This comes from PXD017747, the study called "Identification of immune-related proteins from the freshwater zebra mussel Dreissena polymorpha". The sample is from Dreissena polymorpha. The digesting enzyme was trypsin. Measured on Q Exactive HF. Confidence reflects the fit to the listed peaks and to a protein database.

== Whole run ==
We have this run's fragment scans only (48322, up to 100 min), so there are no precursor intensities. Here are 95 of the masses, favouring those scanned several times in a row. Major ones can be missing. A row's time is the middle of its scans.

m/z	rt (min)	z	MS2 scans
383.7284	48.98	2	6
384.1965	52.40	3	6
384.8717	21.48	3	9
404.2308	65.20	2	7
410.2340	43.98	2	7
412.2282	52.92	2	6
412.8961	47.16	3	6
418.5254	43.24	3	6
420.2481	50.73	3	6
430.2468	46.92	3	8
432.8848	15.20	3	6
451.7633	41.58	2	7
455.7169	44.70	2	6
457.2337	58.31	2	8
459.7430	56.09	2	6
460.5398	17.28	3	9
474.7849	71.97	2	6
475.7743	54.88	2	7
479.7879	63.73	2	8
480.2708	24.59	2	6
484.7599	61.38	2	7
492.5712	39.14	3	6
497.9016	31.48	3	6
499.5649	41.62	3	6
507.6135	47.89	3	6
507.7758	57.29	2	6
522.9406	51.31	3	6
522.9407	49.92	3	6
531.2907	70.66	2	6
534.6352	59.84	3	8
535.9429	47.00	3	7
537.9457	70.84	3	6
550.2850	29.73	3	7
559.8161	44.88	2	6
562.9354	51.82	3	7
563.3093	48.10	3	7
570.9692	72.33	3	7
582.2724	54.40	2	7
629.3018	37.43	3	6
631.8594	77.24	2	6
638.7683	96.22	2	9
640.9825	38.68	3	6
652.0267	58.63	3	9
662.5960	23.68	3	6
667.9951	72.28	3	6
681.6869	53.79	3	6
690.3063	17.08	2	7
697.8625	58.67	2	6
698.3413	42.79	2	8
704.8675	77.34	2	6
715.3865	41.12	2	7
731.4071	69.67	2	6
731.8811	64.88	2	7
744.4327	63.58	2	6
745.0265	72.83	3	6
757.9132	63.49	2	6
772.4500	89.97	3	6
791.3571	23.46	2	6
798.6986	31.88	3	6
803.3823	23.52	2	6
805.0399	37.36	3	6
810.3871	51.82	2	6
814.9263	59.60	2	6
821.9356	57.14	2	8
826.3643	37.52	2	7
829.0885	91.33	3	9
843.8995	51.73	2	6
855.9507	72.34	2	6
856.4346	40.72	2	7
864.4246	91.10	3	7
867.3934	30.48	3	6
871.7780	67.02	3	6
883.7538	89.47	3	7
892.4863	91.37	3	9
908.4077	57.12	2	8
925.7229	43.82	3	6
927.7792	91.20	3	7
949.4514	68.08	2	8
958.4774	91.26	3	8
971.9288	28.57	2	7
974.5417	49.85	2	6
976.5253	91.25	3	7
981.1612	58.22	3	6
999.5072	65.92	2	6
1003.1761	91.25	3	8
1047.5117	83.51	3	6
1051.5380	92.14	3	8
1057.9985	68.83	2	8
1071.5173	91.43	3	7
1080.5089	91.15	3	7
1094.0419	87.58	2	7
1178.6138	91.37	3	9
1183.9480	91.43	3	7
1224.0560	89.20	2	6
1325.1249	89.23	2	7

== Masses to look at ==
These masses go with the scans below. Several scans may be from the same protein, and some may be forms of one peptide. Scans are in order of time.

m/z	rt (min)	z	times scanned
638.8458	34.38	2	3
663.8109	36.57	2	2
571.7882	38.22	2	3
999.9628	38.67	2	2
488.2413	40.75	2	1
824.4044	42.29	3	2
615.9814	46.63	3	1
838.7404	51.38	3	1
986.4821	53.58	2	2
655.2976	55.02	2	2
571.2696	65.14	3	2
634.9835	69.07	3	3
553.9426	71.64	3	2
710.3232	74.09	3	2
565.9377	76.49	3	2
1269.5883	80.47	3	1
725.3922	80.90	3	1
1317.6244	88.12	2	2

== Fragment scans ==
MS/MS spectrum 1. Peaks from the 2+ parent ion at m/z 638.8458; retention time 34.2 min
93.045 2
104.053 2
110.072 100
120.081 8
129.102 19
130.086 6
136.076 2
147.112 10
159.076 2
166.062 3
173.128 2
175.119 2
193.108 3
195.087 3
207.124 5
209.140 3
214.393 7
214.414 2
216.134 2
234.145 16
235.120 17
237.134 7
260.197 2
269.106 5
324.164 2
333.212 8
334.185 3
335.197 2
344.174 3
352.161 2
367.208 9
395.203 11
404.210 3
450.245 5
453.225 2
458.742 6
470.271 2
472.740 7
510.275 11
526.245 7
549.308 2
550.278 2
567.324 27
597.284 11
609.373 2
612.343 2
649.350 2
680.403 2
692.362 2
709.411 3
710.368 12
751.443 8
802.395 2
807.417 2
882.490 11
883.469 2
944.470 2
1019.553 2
Shortlist:
#1 ASVHMAIPHVSK, probability 99%
Assignments:
104.053	immonium M
110.072	immonium H
129.102	y1-18
130.086	y1-17
147.112	y1
159.076	b2
207.124	int. PH-28
209.140	int. VH-28
216.134	y2-18
234.145	y2
235.120	int. PH
237.134	int. VH
269.106	int. HM
324.164	int. SVH
333.212	y3
334.185	int. PHV
367.208	a4
395.203	b4
404.210	b8^2+
453.225	int. HMAI
470.271	y4
472.740	b9^2+
510.275	y9^2+
526.245	b5
549.308	y5-18
567.324	y5
597.284	b6
680.403	y6
692.362	b7-18
710.368	b7
751.443	y7
807.417	b8
882.490	y8
944.470	b9
1019.553	y9

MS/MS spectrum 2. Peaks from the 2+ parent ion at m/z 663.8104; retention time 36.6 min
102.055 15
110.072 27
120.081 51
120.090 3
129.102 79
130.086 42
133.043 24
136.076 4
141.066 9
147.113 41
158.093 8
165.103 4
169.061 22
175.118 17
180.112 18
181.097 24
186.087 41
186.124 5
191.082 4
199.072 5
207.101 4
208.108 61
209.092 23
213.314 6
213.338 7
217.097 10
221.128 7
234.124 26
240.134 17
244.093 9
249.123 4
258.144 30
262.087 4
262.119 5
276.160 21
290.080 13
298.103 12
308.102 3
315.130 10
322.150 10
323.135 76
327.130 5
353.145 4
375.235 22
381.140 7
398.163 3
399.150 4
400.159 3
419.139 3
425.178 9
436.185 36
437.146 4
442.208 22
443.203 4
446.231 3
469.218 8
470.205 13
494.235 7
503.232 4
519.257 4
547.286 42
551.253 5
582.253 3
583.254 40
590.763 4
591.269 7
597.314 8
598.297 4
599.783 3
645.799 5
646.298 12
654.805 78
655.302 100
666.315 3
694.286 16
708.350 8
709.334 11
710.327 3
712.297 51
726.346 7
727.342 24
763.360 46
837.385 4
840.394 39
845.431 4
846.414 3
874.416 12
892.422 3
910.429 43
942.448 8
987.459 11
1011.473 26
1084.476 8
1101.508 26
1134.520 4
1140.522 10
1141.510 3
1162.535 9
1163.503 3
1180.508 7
Shortlist:
#1 QPNFKEFC(cam)EK, probability 99%
Assignments:
102.055	immonium E
120.081	immonium F
129.102	y1-18
130.086	y1-17
133.043	immonium C(cam)
147.113	y1
208.108	b2-18
209.092	b2-17
234.124	int. NF-28
258.144	y2-18
262.087	int. C(cam)E-28
262.119	int. NF
276.160	y2
290.080	int. C(cam)E
322.150	b3-18
323.135	b3-17
419.139	int. EFC(cam)-18
436.185	y3
437.146	int. EFC(cam)
469.218	b4-18
470.205	b4-17
494.235	y7^2+
519.257	int. NFKE
551.253	y8^2+
582.253	b9-17^2+
583.254	y4
590.763	b9^2+
591.269	y9-17^2+
597.314	b5-18
598.297	b5-17
599.783	y9^2+
654.805	parent-18^2+
655.302	parent-17^2+
694.286	y5-18
712.297	y5
727.342	b6-17
840.394	y6
874.416	b7-17
987.459	y7
1084.476	y8-17
1101.508	y8
1180.508	b9
Another precursor seems to contribute: ANETFTDGDVTR [z=2] - y1 175.118, b2 186.087, b3 315.130, y3 375.235, y5 547.286, y7 763.360, y8 910.429, y9 1011.473, y10 1140.522

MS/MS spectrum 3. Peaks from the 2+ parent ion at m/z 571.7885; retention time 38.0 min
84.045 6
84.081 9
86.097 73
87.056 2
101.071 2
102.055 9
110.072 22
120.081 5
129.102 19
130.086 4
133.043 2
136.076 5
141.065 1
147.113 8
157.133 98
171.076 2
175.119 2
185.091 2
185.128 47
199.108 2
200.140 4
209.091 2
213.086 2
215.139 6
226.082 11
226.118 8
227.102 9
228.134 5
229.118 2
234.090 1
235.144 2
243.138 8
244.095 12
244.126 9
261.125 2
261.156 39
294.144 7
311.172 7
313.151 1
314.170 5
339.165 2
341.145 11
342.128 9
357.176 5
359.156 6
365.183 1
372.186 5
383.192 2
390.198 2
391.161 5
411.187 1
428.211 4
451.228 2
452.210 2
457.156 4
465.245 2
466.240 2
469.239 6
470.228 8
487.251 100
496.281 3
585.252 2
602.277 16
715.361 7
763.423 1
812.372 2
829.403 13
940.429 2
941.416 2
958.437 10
Shortlist:
#1 ALENIDPENK, probability 99%
Assignments:
84.045	immonium E-18
84.081	immonium K-17
86.097	immonium L/I
87.056	immonium N
102.055	immonium E
129.102	y1-18
130.086	y1-17
147.113	y1
157.133	a2
185.091	int. DP-28
185.128	b2
199.108	int. PE-28
200.140	int. NI-28
209.091	int. PE-18
213.086	int. DP
226.082	int. EN-18
227.102	int. PE
228.134	int. NI
229.118	int. ID
244.095	int. EN
244.126	y2-17
261.156	y2
314.170	b3
339.165	int. LEN-18
341.145	int. PEN
342.128	int. DPE
357.176	int. LEN
372.186	y3-18
390.198	y3
411.187	b4-17
428.211	b4
469.239	y4-18
470.228	y4-17
487.251	y4
585.252	y5-17
602.277	y5
715.361	y6
812.372	y7-17
829.403	y7
940.429	y8-18
941.416	y8-17

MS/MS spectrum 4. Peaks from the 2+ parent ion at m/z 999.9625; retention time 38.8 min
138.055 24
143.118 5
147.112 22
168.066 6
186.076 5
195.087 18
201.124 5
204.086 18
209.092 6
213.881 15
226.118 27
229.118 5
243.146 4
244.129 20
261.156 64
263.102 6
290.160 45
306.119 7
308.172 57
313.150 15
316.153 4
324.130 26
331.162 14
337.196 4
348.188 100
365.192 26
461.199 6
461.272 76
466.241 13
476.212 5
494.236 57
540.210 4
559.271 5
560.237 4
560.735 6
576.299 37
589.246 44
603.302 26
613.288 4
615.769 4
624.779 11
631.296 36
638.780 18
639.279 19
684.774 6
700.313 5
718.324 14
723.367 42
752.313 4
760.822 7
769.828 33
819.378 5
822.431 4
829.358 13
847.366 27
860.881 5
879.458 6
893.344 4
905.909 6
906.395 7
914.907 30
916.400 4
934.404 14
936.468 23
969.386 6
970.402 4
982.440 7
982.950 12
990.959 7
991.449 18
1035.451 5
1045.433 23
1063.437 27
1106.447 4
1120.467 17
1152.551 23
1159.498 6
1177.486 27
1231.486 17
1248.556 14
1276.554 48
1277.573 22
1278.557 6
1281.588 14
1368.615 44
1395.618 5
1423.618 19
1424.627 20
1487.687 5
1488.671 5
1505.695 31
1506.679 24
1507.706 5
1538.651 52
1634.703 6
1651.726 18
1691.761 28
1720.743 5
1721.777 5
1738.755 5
Shortlist:
#1 GIHGEHSESEGGVFDLSNK, probability 99%
Assignments:
143.118	a2
147.112	y1
195.087	int. HG
201.124	int. LS
229.118	int. DL
243.146	y2-18
244.129	y2-17
261.156	y2
263.102	int. FD
290.160	b3-18
306.119	int. HGE-18
308.172	b3
324.130	int. HGE
331.162	y3-17
337.196	a4
348.188	y3
365.192	b4
461.272	y4
466.241	a5
494.236	b5
559.271	y5-17
560.735	b11^2+
576.299	y5
589.246	b12^2+
603.302	a6
613.288	b6-18
631.296	b6
638.780	b13^2+
639.279	b13^2+ iso1
700.313	b7-18
718.324	b7
723.367	y6
760.822	b15-18^2+
769.828	b15^2+
819.378	a8
822.431	y7
829.358	b8-18
847.366	b8
860.881	b17-18^2+
879.458	y8
905.909	y17-18^2+
906.395	y17-17^2+
914.907	y17^2+
916.400	b9-18
934.404	b9
936.468	y9
990.959	parent-18^2+
991.449	parent-17^2+
1035.451	a10
1045.433	b10-18
1063.437	b10
1120.467	b11
1152.551	y11
1177.486	b12
1248.556	a13
1276.554	b13
1281.588	y12
1368.615	y13
1395.618	a14
1423.618	b14
1424.627	b14 iso1
1487.687	y14-18
1488.671	y14-17
1505.695	y14
1538.651	b15
1651.726	b16
1691.761	y16
1720.743	b17-18
1738.755	b17

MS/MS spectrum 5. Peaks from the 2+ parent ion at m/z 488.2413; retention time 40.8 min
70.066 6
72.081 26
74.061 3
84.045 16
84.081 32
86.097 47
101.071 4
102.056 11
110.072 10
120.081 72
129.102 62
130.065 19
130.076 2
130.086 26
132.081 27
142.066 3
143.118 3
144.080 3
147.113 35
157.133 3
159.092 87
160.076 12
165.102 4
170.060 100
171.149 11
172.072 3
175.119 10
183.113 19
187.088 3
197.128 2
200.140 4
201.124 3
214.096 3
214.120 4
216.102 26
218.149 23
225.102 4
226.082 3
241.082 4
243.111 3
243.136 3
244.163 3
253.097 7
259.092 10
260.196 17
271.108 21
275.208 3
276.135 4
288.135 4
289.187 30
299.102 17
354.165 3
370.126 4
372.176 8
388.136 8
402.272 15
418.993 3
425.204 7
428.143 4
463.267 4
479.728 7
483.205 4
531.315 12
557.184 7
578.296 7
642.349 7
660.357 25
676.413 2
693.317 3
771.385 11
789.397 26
Shortlist:
#1 WEEELAAK, probability 99%
Assignments:
84.045	immonium E-18
84.081	immonium K-17
86.097	immonium L/I
102.056	immonium E
129.102	y1-18
130.086	y1-17
147.113	y1
159.092	immonium W
200.140	y2-18
201.124	y2-17
218.149	y2
288.135	a2
289.187	y3
354.165	int. EEL-18
370.126	int. EEE-18
372.176	int. EEL
388.136	int. EEE
402.272	y4
479.728	parent-17^2+
531.315	y5
642.349	y6-18
660.357	y6
771.385	y7-18
789.397	y7

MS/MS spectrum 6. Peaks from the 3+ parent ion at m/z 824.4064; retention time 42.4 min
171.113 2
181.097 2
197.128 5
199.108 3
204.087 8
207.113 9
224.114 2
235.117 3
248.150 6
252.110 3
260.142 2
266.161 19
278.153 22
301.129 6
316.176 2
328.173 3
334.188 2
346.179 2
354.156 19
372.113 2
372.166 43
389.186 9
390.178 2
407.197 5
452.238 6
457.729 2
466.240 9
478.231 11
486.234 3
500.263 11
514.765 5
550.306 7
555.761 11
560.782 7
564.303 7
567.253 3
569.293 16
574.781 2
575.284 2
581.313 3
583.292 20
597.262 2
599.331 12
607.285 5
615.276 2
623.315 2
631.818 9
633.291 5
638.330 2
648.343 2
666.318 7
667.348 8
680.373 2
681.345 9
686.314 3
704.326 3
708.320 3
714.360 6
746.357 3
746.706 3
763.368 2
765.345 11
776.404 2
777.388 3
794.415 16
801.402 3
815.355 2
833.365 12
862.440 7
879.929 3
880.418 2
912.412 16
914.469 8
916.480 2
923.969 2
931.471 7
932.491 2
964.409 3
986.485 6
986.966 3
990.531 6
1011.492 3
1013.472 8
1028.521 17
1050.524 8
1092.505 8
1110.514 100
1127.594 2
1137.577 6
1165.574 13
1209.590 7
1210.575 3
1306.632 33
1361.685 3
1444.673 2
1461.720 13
Shortlist:
#1 AYHKVDSINHPVPTFGTEAEMK, probability 99%
Assignments:
171.113	int. PT-28
181.097	int. PT-18
197.128	int. PV
199.108	int. PT
207.113	a2
224.114	int. NH-28
235.117	int. HP
252.110	int. NH
260.142	y2-18
266.161	int. HK
278.153	y2
301.129	int. YH
334.188	int. HPV
346.179	int. PTF
354.156	b3-18
372.166	b3
389.186	y3-18
407.197	y3
478.231	y4
500.263	b4
514.765	b9^2+
555.761	y10^2+
574.781	b10-17^2+
575.284	b10-17^2+ iso1
581.313	b5-18
583.292	b10^2+
599.331	b5
607.285	y5
623.315	b11-17^2+
631.818	b11^2+
633.291	int. PTFGTE
681.345	b12^2+
708.320	y6
714.360	b6
765.345	y7
801.402	b7
912.412	y8
914.469	b8
923.969	b17-18^2+
986.485	y18^2+
1011.492	b9-17
1013.472	y9
1028.521	b9
1050.524	y19^2+
1092.505	y10-18
1110.514	y10
1137.577	a10
1165.574	b10
1209.590	y11
1306.632	y12
1361.685	b12

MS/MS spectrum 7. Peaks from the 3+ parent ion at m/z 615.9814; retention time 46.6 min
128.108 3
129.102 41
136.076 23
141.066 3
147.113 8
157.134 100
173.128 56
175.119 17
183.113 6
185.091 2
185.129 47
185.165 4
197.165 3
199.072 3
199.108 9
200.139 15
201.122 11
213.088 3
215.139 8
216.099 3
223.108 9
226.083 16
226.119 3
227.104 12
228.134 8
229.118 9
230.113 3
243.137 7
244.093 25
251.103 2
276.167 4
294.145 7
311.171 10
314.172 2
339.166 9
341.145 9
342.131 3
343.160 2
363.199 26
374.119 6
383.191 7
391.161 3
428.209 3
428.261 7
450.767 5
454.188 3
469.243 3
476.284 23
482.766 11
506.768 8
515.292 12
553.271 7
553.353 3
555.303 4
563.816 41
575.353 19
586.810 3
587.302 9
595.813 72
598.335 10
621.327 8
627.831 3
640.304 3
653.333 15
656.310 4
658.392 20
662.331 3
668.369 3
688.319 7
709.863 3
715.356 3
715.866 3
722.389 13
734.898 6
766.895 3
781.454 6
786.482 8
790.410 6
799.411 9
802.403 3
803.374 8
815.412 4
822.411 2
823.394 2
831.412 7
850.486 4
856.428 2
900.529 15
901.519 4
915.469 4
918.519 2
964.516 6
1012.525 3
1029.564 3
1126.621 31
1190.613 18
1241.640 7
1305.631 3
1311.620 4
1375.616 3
Compared with scan 3, the neutral mass is about 703.36 Da heavier. The peaks in common include scan 3's b2, b3 and b4. Moved by the same mass: scan 3's y1 to 850.486 (y7 here), y2 to 964.516 (y8 here), y4 to 1190.613 (y10 here), y5 to 1305.631 (y11 here).
Shortlist:
#1 ALENIDPENKM(ox)VLSTR, probability 99%
Assignments:
157.134	a2
175.119	y1
185.129	b2
276.167	y2
314.172	b3
341.145	int. PEN
342.131	int. DPE
343.160	int. NID
363.199	y3
428.209	b4
450.767	y8-64^2+
469.243	int. PENK
476.284	y4
482.766	y8^2+
563.816	y10-64^2+
575.353	y5
586.810	y10-18^2+
587.302	y10-17^2+
595.813	y10^2+
621.327	y11-64^2+
653.333	y11^2+
658.392	y6-64
709.863	y12^2+
722.389	y6
766.895	y13^2+
786.482	y7-64
799.411	y14-64^2+
822.411	y14-18^2+
831.412	y14^2+
850.486	y7
900.529	y8-64
964.516	y8
1029.564	y9-64
1126.621	y10-64
1190.613	y10
1305.631	y11

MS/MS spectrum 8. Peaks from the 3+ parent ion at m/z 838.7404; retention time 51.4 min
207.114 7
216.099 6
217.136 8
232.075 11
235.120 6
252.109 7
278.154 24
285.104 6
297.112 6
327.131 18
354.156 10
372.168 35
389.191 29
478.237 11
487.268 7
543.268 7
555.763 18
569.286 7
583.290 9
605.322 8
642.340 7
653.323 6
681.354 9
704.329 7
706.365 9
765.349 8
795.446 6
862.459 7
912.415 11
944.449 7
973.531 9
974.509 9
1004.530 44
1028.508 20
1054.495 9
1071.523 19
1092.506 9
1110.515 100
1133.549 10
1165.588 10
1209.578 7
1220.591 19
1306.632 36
Relative to scan 6, this peptide measures about 43.00 Da heavier. The peaks in common include that scan's y2, y4, y7, y8, y10, y10^2+, y11 and y12. Shifted by that mass, divided by the ion's charge: scan 6's b4 to 543.268, b5 to 642.340, b9 to 1071.523, b11^2+ to 653.323.
Shortlist:
#1 AYHK(carb)VDSINHPVPTFGTEAEMK, probability 90%
Assignments:
207.114	a2
235.120	int. HP
252.109	int. NH
278.154	y2
354.156	b3-18
372.168	b3
389.191	y3-18
478.237	y4
543.268	b4
555.763	y10^2+
642.340	b5
653.323	b11^2+
765.349	y7
912.415	y8
1071.523	b9
1092.506	y10-18
1110.515	y10
1209.578	y11
1306.632	y12

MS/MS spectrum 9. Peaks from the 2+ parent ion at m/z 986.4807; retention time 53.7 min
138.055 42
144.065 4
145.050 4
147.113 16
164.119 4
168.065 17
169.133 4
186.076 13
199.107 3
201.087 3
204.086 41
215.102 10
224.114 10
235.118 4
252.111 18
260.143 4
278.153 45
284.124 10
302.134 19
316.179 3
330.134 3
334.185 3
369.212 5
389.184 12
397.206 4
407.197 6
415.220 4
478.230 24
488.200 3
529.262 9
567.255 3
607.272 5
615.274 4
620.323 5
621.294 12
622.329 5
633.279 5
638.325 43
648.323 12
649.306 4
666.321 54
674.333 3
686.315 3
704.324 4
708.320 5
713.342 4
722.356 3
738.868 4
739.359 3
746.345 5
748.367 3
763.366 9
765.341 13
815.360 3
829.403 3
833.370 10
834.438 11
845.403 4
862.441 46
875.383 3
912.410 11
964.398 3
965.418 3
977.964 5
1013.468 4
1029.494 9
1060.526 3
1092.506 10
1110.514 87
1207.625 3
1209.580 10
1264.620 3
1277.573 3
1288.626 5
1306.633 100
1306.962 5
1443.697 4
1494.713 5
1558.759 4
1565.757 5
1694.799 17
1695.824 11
Against scan 6, this peptide measures about 499.25 Da lighter. The peaks in common include scan 6's y5, y6, y7, y8, y9, y10, y11 and y12. Moved by the same mass: that scan's b8 to 415.220 (b4 here), b9 to 529.262 (b5 here), b10 to 666.321 (b6 here), b12 to 862.441 (b8 here).
Shortlist:
#1 VDSINHPVPTFGTEAEMK, probability 99%
Assignments:
147.113	y1
199.107	int. PT
201.087	int. EA
215.102	b2
224.114	int. NH-28
235.118	int. HP
252.111	int. NH
260.143	y2-18
278.153	y2
284.124	b3-18
302.134	b3
334.185	int. HPV
389.184	y3-18
397.206	b4-18
407.197	y3
415.220	b4
478.230	y4
529.262	b5
607.272	y5
638.325	a6
666.321	b6
674.333	b13-18^2+
708.320	y6
713.342	y13-18^2+
722.356	y13^2+
738.868	b14-18^2+
739.359	b14-17^2+
746.345	b7-17
763.366	b7
765.341	y7
845.403	b8-17
862.441	b8
912.410	y8
977.964	parent-17^2+
1013.468	y9
1060.526	b10
1092.506	y10-18
1110.514	y10
1207.625	b11
1209.580	y11
1264.620	b12
1288.626	y12-18
1306.633	y12
1443.697	y13
1494.713	b14
1565.757	b15
1694.799	b16

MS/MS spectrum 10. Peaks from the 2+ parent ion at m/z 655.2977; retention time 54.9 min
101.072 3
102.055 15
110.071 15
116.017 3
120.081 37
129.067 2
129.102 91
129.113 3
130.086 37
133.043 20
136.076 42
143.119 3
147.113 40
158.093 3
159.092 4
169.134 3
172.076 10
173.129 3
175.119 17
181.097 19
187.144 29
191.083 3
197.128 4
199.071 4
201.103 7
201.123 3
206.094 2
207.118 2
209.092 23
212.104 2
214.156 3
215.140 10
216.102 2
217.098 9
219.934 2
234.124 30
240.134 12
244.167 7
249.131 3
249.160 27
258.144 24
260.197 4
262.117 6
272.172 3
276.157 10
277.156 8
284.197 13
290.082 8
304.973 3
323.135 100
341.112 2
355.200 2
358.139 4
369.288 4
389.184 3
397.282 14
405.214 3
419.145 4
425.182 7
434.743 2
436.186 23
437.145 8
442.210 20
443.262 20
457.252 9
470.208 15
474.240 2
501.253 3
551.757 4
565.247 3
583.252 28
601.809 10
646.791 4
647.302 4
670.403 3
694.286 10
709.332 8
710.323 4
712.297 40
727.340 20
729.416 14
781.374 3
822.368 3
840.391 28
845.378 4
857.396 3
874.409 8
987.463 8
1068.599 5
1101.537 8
Against scan 2, this peptide measures about 17.03 Da lighter. Recurring here: scan 2's y1, y2, y3, y4, y5, y6 and y7.
Shortlist:
#1 (pyro)-QPNFKEFC(cam)EK, probability 99%
Assignments:
101.072	immonium Q
102.055	immonium E
120.081	immonium F
129.102	y1-18
130.086	y1-17
133.043	immonium C(cam)
147.113	y1
181.097	a2
191.083	b2-18
209.092	b2
212.104	int. PN
234.124	int. NF-28
258.144	y2-18
262.117	int. NF
276.157	y2
290.082	int. C(cam)E
323.135	b3
405.214	int. FKE
436.186	y3
437.145	int. EFC(cam)
442.210	a4
470.208	b4
565.247	y4-18
583.252	y4
694.286	y5-18
709.332	b6-18
712.297	y5
727.340	b6
840.391	y6
874.409	b7
987.463	y7

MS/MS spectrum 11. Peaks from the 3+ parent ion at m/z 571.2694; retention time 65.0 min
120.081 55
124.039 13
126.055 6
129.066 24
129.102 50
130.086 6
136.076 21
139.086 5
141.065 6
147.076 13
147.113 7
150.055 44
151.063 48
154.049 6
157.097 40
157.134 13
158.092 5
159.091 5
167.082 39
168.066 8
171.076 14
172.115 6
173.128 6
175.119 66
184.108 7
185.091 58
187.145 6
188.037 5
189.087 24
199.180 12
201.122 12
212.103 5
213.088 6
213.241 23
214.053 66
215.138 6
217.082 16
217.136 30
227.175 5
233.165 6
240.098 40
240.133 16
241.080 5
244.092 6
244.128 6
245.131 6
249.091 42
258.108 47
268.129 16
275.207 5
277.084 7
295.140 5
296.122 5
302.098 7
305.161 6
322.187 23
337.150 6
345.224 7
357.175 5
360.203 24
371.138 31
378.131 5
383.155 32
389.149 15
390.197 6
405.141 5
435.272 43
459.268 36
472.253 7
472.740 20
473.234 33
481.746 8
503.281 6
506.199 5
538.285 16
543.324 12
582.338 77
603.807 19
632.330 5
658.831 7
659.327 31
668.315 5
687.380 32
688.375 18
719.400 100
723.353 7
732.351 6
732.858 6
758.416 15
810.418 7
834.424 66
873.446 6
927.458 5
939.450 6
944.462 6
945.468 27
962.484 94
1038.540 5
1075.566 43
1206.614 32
Shortlist:
#1 TM(ox)EQMIQDHFLFR, probability 99%
Assignments:
120.081	immonium F
158.092	y1-17
175.119	y1
185.091	b2-64
217.136	int. MI-28
240.098	int. EQ-18
244.092	int. QD
245.131	int. MI
249.091	b2
258.108	int. EQ
277.084	int. M(ox)E
305.161	y2-17
322.187	y2
357.175	int. IQD
360.203	y5^2+
371.138	int. EQM-18
378.131	b3
389.149	int. EQM
405.141	int. M(ox)EQ
435.272	y3
472.740	y7-18^2+
473.234	y7-17^2+
481.746	y7^2+
506.199	b4
538.285	y8^2+
582.338	y4
603.807	y9^2+
658.831	y10-18^2+
659.327	y10-17^2+
719.400	y5
723.353	y11-18^2+
732.351	y11^2+
732.858	y11^2+ iso1
834.424	y6
944.462	y7-18
945.468	y7-17
962.484	y7
1075.566	y8
1206.614	y9

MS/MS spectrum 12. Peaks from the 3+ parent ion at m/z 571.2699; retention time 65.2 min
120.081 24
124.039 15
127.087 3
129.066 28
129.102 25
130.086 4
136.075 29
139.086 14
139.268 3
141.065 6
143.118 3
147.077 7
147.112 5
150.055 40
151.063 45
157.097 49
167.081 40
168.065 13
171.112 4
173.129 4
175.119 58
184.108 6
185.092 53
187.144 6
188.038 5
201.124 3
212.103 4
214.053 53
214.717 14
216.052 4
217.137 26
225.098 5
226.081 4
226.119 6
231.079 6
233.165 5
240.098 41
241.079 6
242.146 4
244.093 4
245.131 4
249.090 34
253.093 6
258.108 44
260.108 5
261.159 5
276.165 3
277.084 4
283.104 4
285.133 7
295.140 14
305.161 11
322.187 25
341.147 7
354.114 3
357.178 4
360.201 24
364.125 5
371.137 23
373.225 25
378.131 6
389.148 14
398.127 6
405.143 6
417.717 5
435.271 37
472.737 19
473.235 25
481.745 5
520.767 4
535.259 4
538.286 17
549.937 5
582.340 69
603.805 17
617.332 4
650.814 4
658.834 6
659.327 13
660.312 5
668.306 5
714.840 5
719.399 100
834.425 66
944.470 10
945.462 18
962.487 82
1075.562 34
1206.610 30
The same precursor as scan 11 and at about the same time. The peaks in common include scan 11's y5^2+, y6, y7, y7^2+, y8, y8^2+, y9 and y9^2+.
Shortlist:
#1 TM(ox)EQMIQDHFLFR, probability 99%
Assignments:
120.081	immonium F
175.119	y1
185.092	b2-64
217.137	int. MI-28
225.098	int. DH-28
231.079	b2-18
233.165	int. FL-28
240.098	int. EQ-18
244.093	int. QD
245.131	int. MI
249.090	b2
253.093	int. DH
258.108	int. EQ
260.108	int. QM
261.159	int. FL
277.084	int. M(ox)E
285.133	int. HF
305.161	y2-17
322.187	y2
357.178	int. IQD
360.201	y5^2+
371.137	int. EQM-18
378.131	b3
389.148	int. EQM
405.143	int. M(ox)EQ
417.717	y6^2+
435.271	y3
472.737	y7-18^2+
473.235	y7-17^2+
481.745	y7^2+
538.286	y8^2+
549.937	parent-64^3+
582.340	y4
603.805	y9^2+
658.834	y10-18^2+
659.327	y10-17^2+
719.399	y5
834.425	y6
944.470	y7-18
945.462	y7-17
962.487	y7
1075.562	y8
1206.610	y9

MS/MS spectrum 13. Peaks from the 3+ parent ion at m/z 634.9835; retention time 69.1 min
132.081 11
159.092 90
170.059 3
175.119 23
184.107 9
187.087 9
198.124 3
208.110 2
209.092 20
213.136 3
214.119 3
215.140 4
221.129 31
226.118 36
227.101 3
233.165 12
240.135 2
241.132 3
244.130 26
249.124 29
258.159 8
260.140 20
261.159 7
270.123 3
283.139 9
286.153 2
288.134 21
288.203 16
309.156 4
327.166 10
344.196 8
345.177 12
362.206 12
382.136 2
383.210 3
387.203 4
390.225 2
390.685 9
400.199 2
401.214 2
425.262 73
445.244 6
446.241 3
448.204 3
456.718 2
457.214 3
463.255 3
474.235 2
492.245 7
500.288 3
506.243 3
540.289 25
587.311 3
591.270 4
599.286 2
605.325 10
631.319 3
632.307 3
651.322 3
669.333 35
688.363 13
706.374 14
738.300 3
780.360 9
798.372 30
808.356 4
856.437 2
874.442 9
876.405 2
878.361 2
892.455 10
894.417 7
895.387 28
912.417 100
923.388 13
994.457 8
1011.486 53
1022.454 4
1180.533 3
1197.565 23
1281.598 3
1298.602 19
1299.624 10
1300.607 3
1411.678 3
Shortlist:
#1 DKTFLTWVNEEDHLR, probability 99%
Assignments:
159.092	immonium W
175.119	y1
213.136	y3^2+
214.119	int. VN
215.140	int. LT
221.129	int. TF-28
226.118	b2-18
227.101	b2-17
233.165	int. FL-28
244.130	b2
249.124	int. TF
258.159	int. WV-28
260.140	int. TW-28
261.159	int. FL
270.123	int. TW-18
286.153	int. WV
288.134	int. TW
288.203	y2
327.166	b3-18
344.196	int. TFL-18
345.177	b3
362.206	int. TFL
382.136	int. EDH
387.203	int. TWV
390.685	y6-18^2+
400.199	int. WVN
425.262	y3
463.255	int. TFLT
474.235	b4-18
492.245	b4
500.288	int. LTWV
506.243	y8^2+
540.289	y4
599.286	y9^2+
605.325	b5
651.322	y5-18
669.333	y5
688.363	b6-18
706.374	b6
780.360	y6-18
798.372	y6
874.442	b7-18
892.455	b7
895.387	y7-17
912.417	y7
994.457	y8-17
1011.486	y8
1180.533	y9-17
1197.565	y9
1298.602	y10

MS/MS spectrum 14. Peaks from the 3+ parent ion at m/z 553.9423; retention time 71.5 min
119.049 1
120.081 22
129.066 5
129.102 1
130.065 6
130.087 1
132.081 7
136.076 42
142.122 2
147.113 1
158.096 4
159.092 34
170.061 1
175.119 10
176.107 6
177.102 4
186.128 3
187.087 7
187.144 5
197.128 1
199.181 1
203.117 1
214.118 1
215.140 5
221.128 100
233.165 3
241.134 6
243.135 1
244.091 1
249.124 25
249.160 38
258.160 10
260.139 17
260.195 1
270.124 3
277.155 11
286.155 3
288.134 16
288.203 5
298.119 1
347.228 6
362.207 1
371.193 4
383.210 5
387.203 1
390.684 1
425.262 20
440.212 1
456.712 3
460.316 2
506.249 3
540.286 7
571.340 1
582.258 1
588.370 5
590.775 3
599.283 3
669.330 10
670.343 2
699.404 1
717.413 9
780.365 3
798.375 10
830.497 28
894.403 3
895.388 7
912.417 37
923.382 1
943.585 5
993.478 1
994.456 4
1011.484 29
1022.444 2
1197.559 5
Compared with scan 13, this peptide measures about 243.12 Da lighter. Shared peaks include scan 13's y4, y5, y6, y7, y8, y8^2+, y9 and y9^2+. Shifted by that mass: that scan's b4 to 249.124 (b2 here), b5 to 362.207 (b3 here).
Shortlist:
#1 TFLTWVNEEDHLR, probability 99%
Assignments:
120.081	immonium F
159.092	immonium W
175.119	y1
187.144	int. LT-28
197.128	int. LT-18
214.118	int. VN
215.140	int. LT
221.128	a2
244.091	int. NE
249.124	b2
258.160	int. WV-28
260.139	int. TW-28
270.124	int. TW-18
286.155	int. WV
288.134	int. TW
288.203	y2
362.207	b3
387.203	int. TWV
390.684	y6-18^2+
425.262	y3
456.712	y7^2+
506.249	y8^2+
540.286	y4
590.775	y9-17^2+
599.283	y9^2+
669.330	y5
780.365	y6-18
798.375	y6
894.403	y7-18
895.388	y7-17
912.417	y7
993.478	y8-18
994.456	y8-17
1011.484	y8
1197.559	y9
Another precursor seems to contribute: YLLEQLSIK [z=2] - y1 147.113, y2 260.195, b2 277.155, y3 347.228, y4 460.316, y5 588.370, y6 717.413, y7 830.497, y8 943.585

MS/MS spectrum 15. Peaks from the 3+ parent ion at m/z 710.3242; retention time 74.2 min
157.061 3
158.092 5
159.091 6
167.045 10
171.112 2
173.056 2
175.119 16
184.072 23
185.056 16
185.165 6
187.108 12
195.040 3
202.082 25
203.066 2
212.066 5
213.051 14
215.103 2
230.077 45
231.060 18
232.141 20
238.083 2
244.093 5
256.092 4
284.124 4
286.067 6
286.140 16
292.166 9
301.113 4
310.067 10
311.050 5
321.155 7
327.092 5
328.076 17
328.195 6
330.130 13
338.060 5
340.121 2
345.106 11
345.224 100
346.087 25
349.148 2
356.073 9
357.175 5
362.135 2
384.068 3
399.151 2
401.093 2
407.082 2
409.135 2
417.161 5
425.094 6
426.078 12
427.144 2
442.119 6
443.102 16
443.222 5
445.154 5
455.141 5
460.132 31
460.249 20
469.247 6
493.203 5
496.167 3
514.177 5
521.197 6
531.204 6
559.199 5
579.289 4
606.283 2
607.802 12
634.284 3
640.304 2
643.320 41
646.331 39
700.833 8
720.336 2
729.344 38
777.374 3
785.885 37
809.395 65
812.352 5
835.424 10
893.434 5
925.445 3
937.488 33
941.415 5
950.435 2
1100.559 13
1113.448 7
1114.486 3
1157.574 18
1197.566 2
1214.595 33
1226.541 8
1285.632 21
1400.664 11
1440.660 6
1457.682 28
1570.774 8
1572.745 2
Shortlist:
#1 NDDDVLGDAGGYKYWDIGR, probability 99%
Assignments:
158.092	y1-17
159.091	immonium W
171.112	int. LG
173.056	int. GD
175.119	y1
187.108	int. DV-28
202.082	a2
203.066	int. DD-28
212.066	b2-18
213.051	b2-17
215.103	int. DV
230.077	b2
231.060	int. DD
232.141	y2
244.093	int. GDA
286.140	int. LGD
292.166	int. YK
301.113	int. GDAG
327.092	b3-18
328.076	b3-17
328.195	y3-17
330.130	int. DDV
345.106	b3
345.224	y3
346.087	int. DDD
349.148	int. AGGY
357.175	int. LGDA
442.119	b4-18
443.102	b4-17
443.222	y4-17
445.154	int. DDDV
460.132	b4
460.249	y4
469.247	y7^2+
531.204	a5
559.199	b5
579.289	y9^2+
607.802	y10^2+
643.320	y11^2+
646.331	y5
700.833	y12^2+
720.336	y13-18^2+
729.344	y13^2+
777.374	y14-17^2+
785.885	y14^2+
809.395	y6
835.424	y15^2+
937.488	y7
1100.559	y8
1157.574	y9
1197.566	y10-17
1214.595	y10
1285.632	y11
1400.664	y12
1440.660	y13-17
1457.682	y13
1570.774	y14

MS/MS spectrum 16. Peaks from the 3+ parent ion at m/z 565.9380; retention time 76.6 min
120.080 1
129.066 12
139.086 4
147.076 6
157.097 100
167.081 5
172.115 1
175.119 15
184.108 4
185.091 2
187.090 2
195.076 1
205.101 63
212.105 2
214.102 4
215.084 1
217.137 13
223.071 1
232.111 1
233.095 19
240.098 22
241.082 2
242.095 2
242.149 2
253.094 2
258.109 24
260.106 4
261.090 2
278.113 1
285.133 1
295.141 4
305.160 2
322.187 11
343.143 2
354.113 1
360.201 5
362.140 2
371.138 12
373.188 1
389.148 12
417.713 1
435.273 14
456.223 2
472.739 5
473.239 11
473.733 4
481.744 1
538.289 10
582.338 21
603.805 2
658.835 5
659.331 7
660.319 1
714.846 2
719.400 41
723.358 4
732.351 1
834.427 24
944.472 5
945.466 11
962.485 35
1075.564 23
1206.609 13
Against scan 11, the neutral mass is about 15.99 Da lighter. Recurring here: scan 11's y6, y7, y7^2+, y8, y8^2+, y9, y9^2+ and y11^2+. Moved by the same mass: scan 11's b2 to 233.095, b3 to 362.140.
Shortlist:
#1 TMEQMIQDHFLFR, probability 99%
Assignments:
120.080	immonium F
175.119	y1
205.101	a2
215.084	b2-18
232.111	int. QM-28
233.095	b2
240.098	int. EQ-18
242.149	int. IQ
253.094	int. DH
258.109	int. EQ
260.106	int. QM
261.090	int. ME
285.133	int. HF
305.160	y2-17
322.187	y2
360.201	y5^2+
362.140	b3
371.138	int. MEQ-18
373.188	int. QMI
389.148	int. MEQ
417.713	y6^2+
435.273	y3
472.739	y7-18^2+
473.239	y7-17^2+
481.744	y7^2+
538.289	y8^2+
582.338	y4
603.805	y9^2+
658.835	y10-18^2+
659.331	y10-17^2+
719.400	y5
723.358	y11-18^2+
732.351	y11^2+
834.427	y6
944.472	y7-18
945.466	y7-17
962.485	y7
1075.564	y8
1206.609	y9

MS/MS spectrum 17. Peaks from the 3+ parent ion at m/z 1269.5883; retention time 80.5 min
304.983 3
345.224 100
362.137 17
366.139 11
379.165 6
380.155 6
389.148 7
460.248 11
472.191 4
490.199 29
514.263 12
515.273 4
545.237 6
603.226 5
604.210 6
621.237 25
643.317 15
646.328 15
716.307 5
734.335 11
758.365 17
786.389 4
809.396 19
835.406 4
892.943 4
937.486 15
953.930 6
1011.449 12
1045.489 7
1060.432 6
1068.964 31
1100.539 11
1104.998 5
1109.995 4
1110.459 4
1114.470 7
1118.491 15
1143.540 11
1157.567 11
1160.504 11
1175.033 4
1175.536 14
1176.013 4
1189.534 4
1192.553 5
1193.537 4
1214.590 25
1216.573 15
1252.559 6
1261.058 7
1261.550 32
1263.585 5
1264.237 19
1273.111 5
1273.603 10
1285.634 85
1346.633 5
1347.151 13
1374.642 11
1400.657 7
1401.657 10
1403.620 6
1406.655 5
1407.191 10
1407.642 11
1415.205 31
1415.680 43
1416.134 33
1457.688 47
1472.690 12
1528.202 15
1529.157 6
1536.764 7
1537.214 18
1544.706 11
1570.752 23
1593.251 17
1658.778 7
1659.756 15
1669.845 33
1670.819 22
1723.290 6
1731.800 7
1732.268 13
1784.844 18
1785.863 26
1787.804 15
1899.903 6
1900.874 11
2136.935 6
Shortlist:
#1 TMEQMIQDHFLFRNDDDVLGDAGGYKYWDIGR isolated at M+1, probability 99%
Assignments:
345.224	y3
362.137	b3
389.148	int. MEQ
460.248	y4
472.191	b4-18
490.199	b4
603.226	b5-18
604.210	b5-17
621.237	b5
643.317	y11^2+
646.328	y5
716.307	b6-18
734.335	b6
809.396	y6
835.406	y15^2+
892.943	y16^2+
937.486	y7
953.930	b15^2+
1011.449	b16^2+
1060.432	b17-17^2+
1068.964	b17^2+
1100.539	y8
1109.995	b18-17^2+
1114.470	b9
1118.491	b18^2+
1157.567	y9
1175.033	b19^2+
1175.536	b19^2+ iso1
1214.590	y10
1216.573	y21^2+
1252.559	b21-17^2+
1261.058	b21^2+
1261.550	b10
1263.585	parent-17^3+
1273.111	y22^2+
1273.603	y22^2+ iso1
1285.634	y11
1346.633	y23^2+
1374.642	b11
1400.657	y12
1401.657	y12 iso1
1406.655	y24-17^2+
1457.688	y13
1472.690	y25^2+
1528.202	y26-17^2+
1570.752	y14
1593.251	y27^2+
1658.778	y28^2+
1659.756	b13-18
1669.845	y15
1784.844	y16
1787.804	b30^2+
1899.903	y17
2136.935	b17

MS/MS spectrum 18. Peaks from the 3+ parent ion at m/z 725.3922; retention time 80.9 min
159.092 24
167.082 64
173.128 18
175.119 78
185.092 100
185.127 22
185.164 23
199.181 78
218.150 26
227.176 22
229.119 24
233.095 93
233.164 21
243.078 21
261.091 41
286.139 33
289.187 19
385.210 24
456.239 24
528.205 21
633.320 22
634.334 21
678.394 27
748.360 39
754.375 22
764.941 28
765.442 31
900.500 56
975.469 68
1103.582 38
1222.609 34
Shortlist:
#1 EMLDGVLAIKKWEEELAAK isolated at M+1, probability 90%
Assignments:
159.092	immonium W
218.150	y2
233.095	a2
243.078	b2-18
261.091	b2
286.139	int. LDG
289.187	y3
385.210	int. LDGV
764.941	y13^2+
765.442	y13^2+ iso1
900.500	y16^2+
1103.582	y9

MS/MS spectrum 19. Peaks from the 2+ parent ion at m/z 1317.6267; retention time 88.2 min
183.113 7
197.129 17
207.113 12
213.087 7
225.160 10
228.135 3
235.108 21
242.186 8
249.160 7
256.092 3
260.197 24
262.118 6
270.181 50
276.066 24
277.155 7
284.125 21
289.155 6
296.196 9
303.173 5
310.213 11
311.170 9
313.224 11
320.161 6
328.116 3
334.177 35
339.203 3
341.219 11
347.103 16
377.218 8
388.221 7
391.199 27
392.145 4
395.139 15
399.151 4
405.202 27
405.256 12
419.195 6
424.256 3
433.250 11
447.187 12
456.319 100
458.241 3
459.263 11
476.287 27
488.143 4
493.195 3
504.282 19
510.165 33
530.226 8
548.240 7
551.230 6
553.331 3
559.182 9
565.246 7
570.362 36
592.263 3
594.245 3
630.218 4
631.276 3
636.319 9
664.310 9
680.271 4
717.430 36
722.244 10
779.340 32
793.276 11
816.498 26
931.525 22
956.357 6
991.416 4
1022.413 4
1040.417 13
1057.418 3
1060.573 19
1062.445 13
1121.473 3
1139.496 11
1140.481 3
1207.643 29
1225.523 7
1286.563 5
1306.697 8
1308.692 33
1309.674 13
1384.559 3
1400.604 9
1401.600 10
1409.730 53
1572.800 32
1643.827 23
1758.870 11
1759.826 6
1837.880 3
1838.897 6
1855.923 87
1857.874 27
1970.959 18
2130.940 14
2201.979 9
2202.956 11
Shortlist:
#1 VGIYAC(cam)DPDAYTTFEDVFNPVIK, probability 99%
Assignments:
197.129	int. PV
207.113	int. YA-28
213.087	int. DP
235.108	int. YA
242.186	a3
249.160	int. IY-28
260.197	y2
262.118	int. FN
270.181	b3
276.066	int. C(cam)D
277.155	int. IY
284.125	int. PDA
310.213	int. PVI
311.170	int. NPV
328.116	int. DPD
334.177	int. GIY
347.103	int. AC(cam)D
392.145	int. FED
395.139	int. YAC(cam)
399.151	int. DPDA
424.256	int. NPVI
433.250	b4
447.187	int. PDAY
456.319	y4
458.241	int. VFNP
476.287	a5
488.143	int. C(cam)DPD
493.195	int. TFED
504.282	b5
510.165	int. YAC(cam)D
548.240	int. PDAYT
553.331	y5-17
570.362	y5
636.319	a6
664.310	b6
717.430	y6
779.340	b7
816.498	y7
931.525	y8
991.416	b9
1060.573	y9
1062.445	b10
1207.643	y10
1225.523	b11
1308.692	y11
1409.730	y12
1572.800	y13
1643.827	y14
1758.870	y15
1837.880	y16-18
1838.897	y16-17
1855.923	y16
1970.959	y17
2130.940	y18
2201.979	y19

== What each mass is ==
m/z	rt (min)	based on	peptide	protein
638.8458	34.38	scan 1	ASVHMAIPHVSK	Arginine kinase (A0A9D4I1A3)
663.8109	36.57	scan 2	QPNFKEFC(cam)EK	Arginine kinase (A0A9D4I1A3)
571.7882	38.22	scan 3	ALENIDPENK	Arginine kinase (A0A9D4I1A3)
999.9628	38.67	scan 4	GIHGEHSESEGGVFDLSNK	Arginine kinase (A0A9D4I1A3)
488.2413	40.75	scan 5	WEEELAAK	Arginine kinase (A0A9D4I1A3)
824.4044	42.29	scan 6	AYHKVDSINHPVPTFGTEAEMK	Arginine kinase (A0A9D4I1A3)
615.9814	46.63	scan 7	ALENIDPENKM(ox)VLSTR	Arginine kinase (A0A9D4I1A3)
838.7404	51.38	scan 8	AYHK(carb)VDSINHPVPTFGTEAEMK	Arginine kinase (A0A9D4I1A3)
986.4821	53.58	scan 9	VDSINHPVPTFGTEAEMK	Arginine kinase (A0A9D4I1A3)
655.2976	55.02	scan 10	(pyro)-QPNFKEFC(cam)EK	Arginine kinase (A0A9D4I1A3)
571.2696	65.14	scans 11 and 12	TM(ox)EQMIQDHFLFR	Arginine kinase (A0A9D4I1A3)
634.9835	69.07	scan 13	DKTFLTWVNEEDHLR	Arginine kinase (A0A9D4I1A3)
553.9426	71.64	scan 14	TFLTWVNEEDHLR	Arginine kinase (A0A9D4I1A3)
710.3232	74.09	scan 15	NDDDVLGDAGGYKYWDIGR	Arginine kinase (A0A9D4I1A3)
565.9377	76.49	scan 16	TMEQMIQDHFLFR	Arginine kinase (A0A9D4I1A3)
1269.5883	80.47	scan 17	TMEQMIQDHFLFRNDDDVLGDAGGYKYWDIGR isolated at M+1	Arginine kinase (A0A9D4I1A3)
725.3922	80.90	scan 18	EMLDGVLAIKKWEEELAAK isolated at M+1	Arginine kinase (A0A9D4I1A3)
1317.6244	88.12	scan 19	VGIYAC(cam)DPDAYTTFEDVFNPVIK	Arginine kinase (A0A9D4I1A3)

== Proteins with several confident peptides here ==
- Scans 1, 2, 3, 4, 5, 6, 7, 8, 9, 10, 11, 12, 13, 14, 15, 16, 17, 18 and 19: 15 peptides of Arginine kinase (DPMN_045310, A0A9D4I1A3). These scans cover residues 470-530, 583-614, 621-635, 687-708, 715-733 and 746-764 of its 765 residues.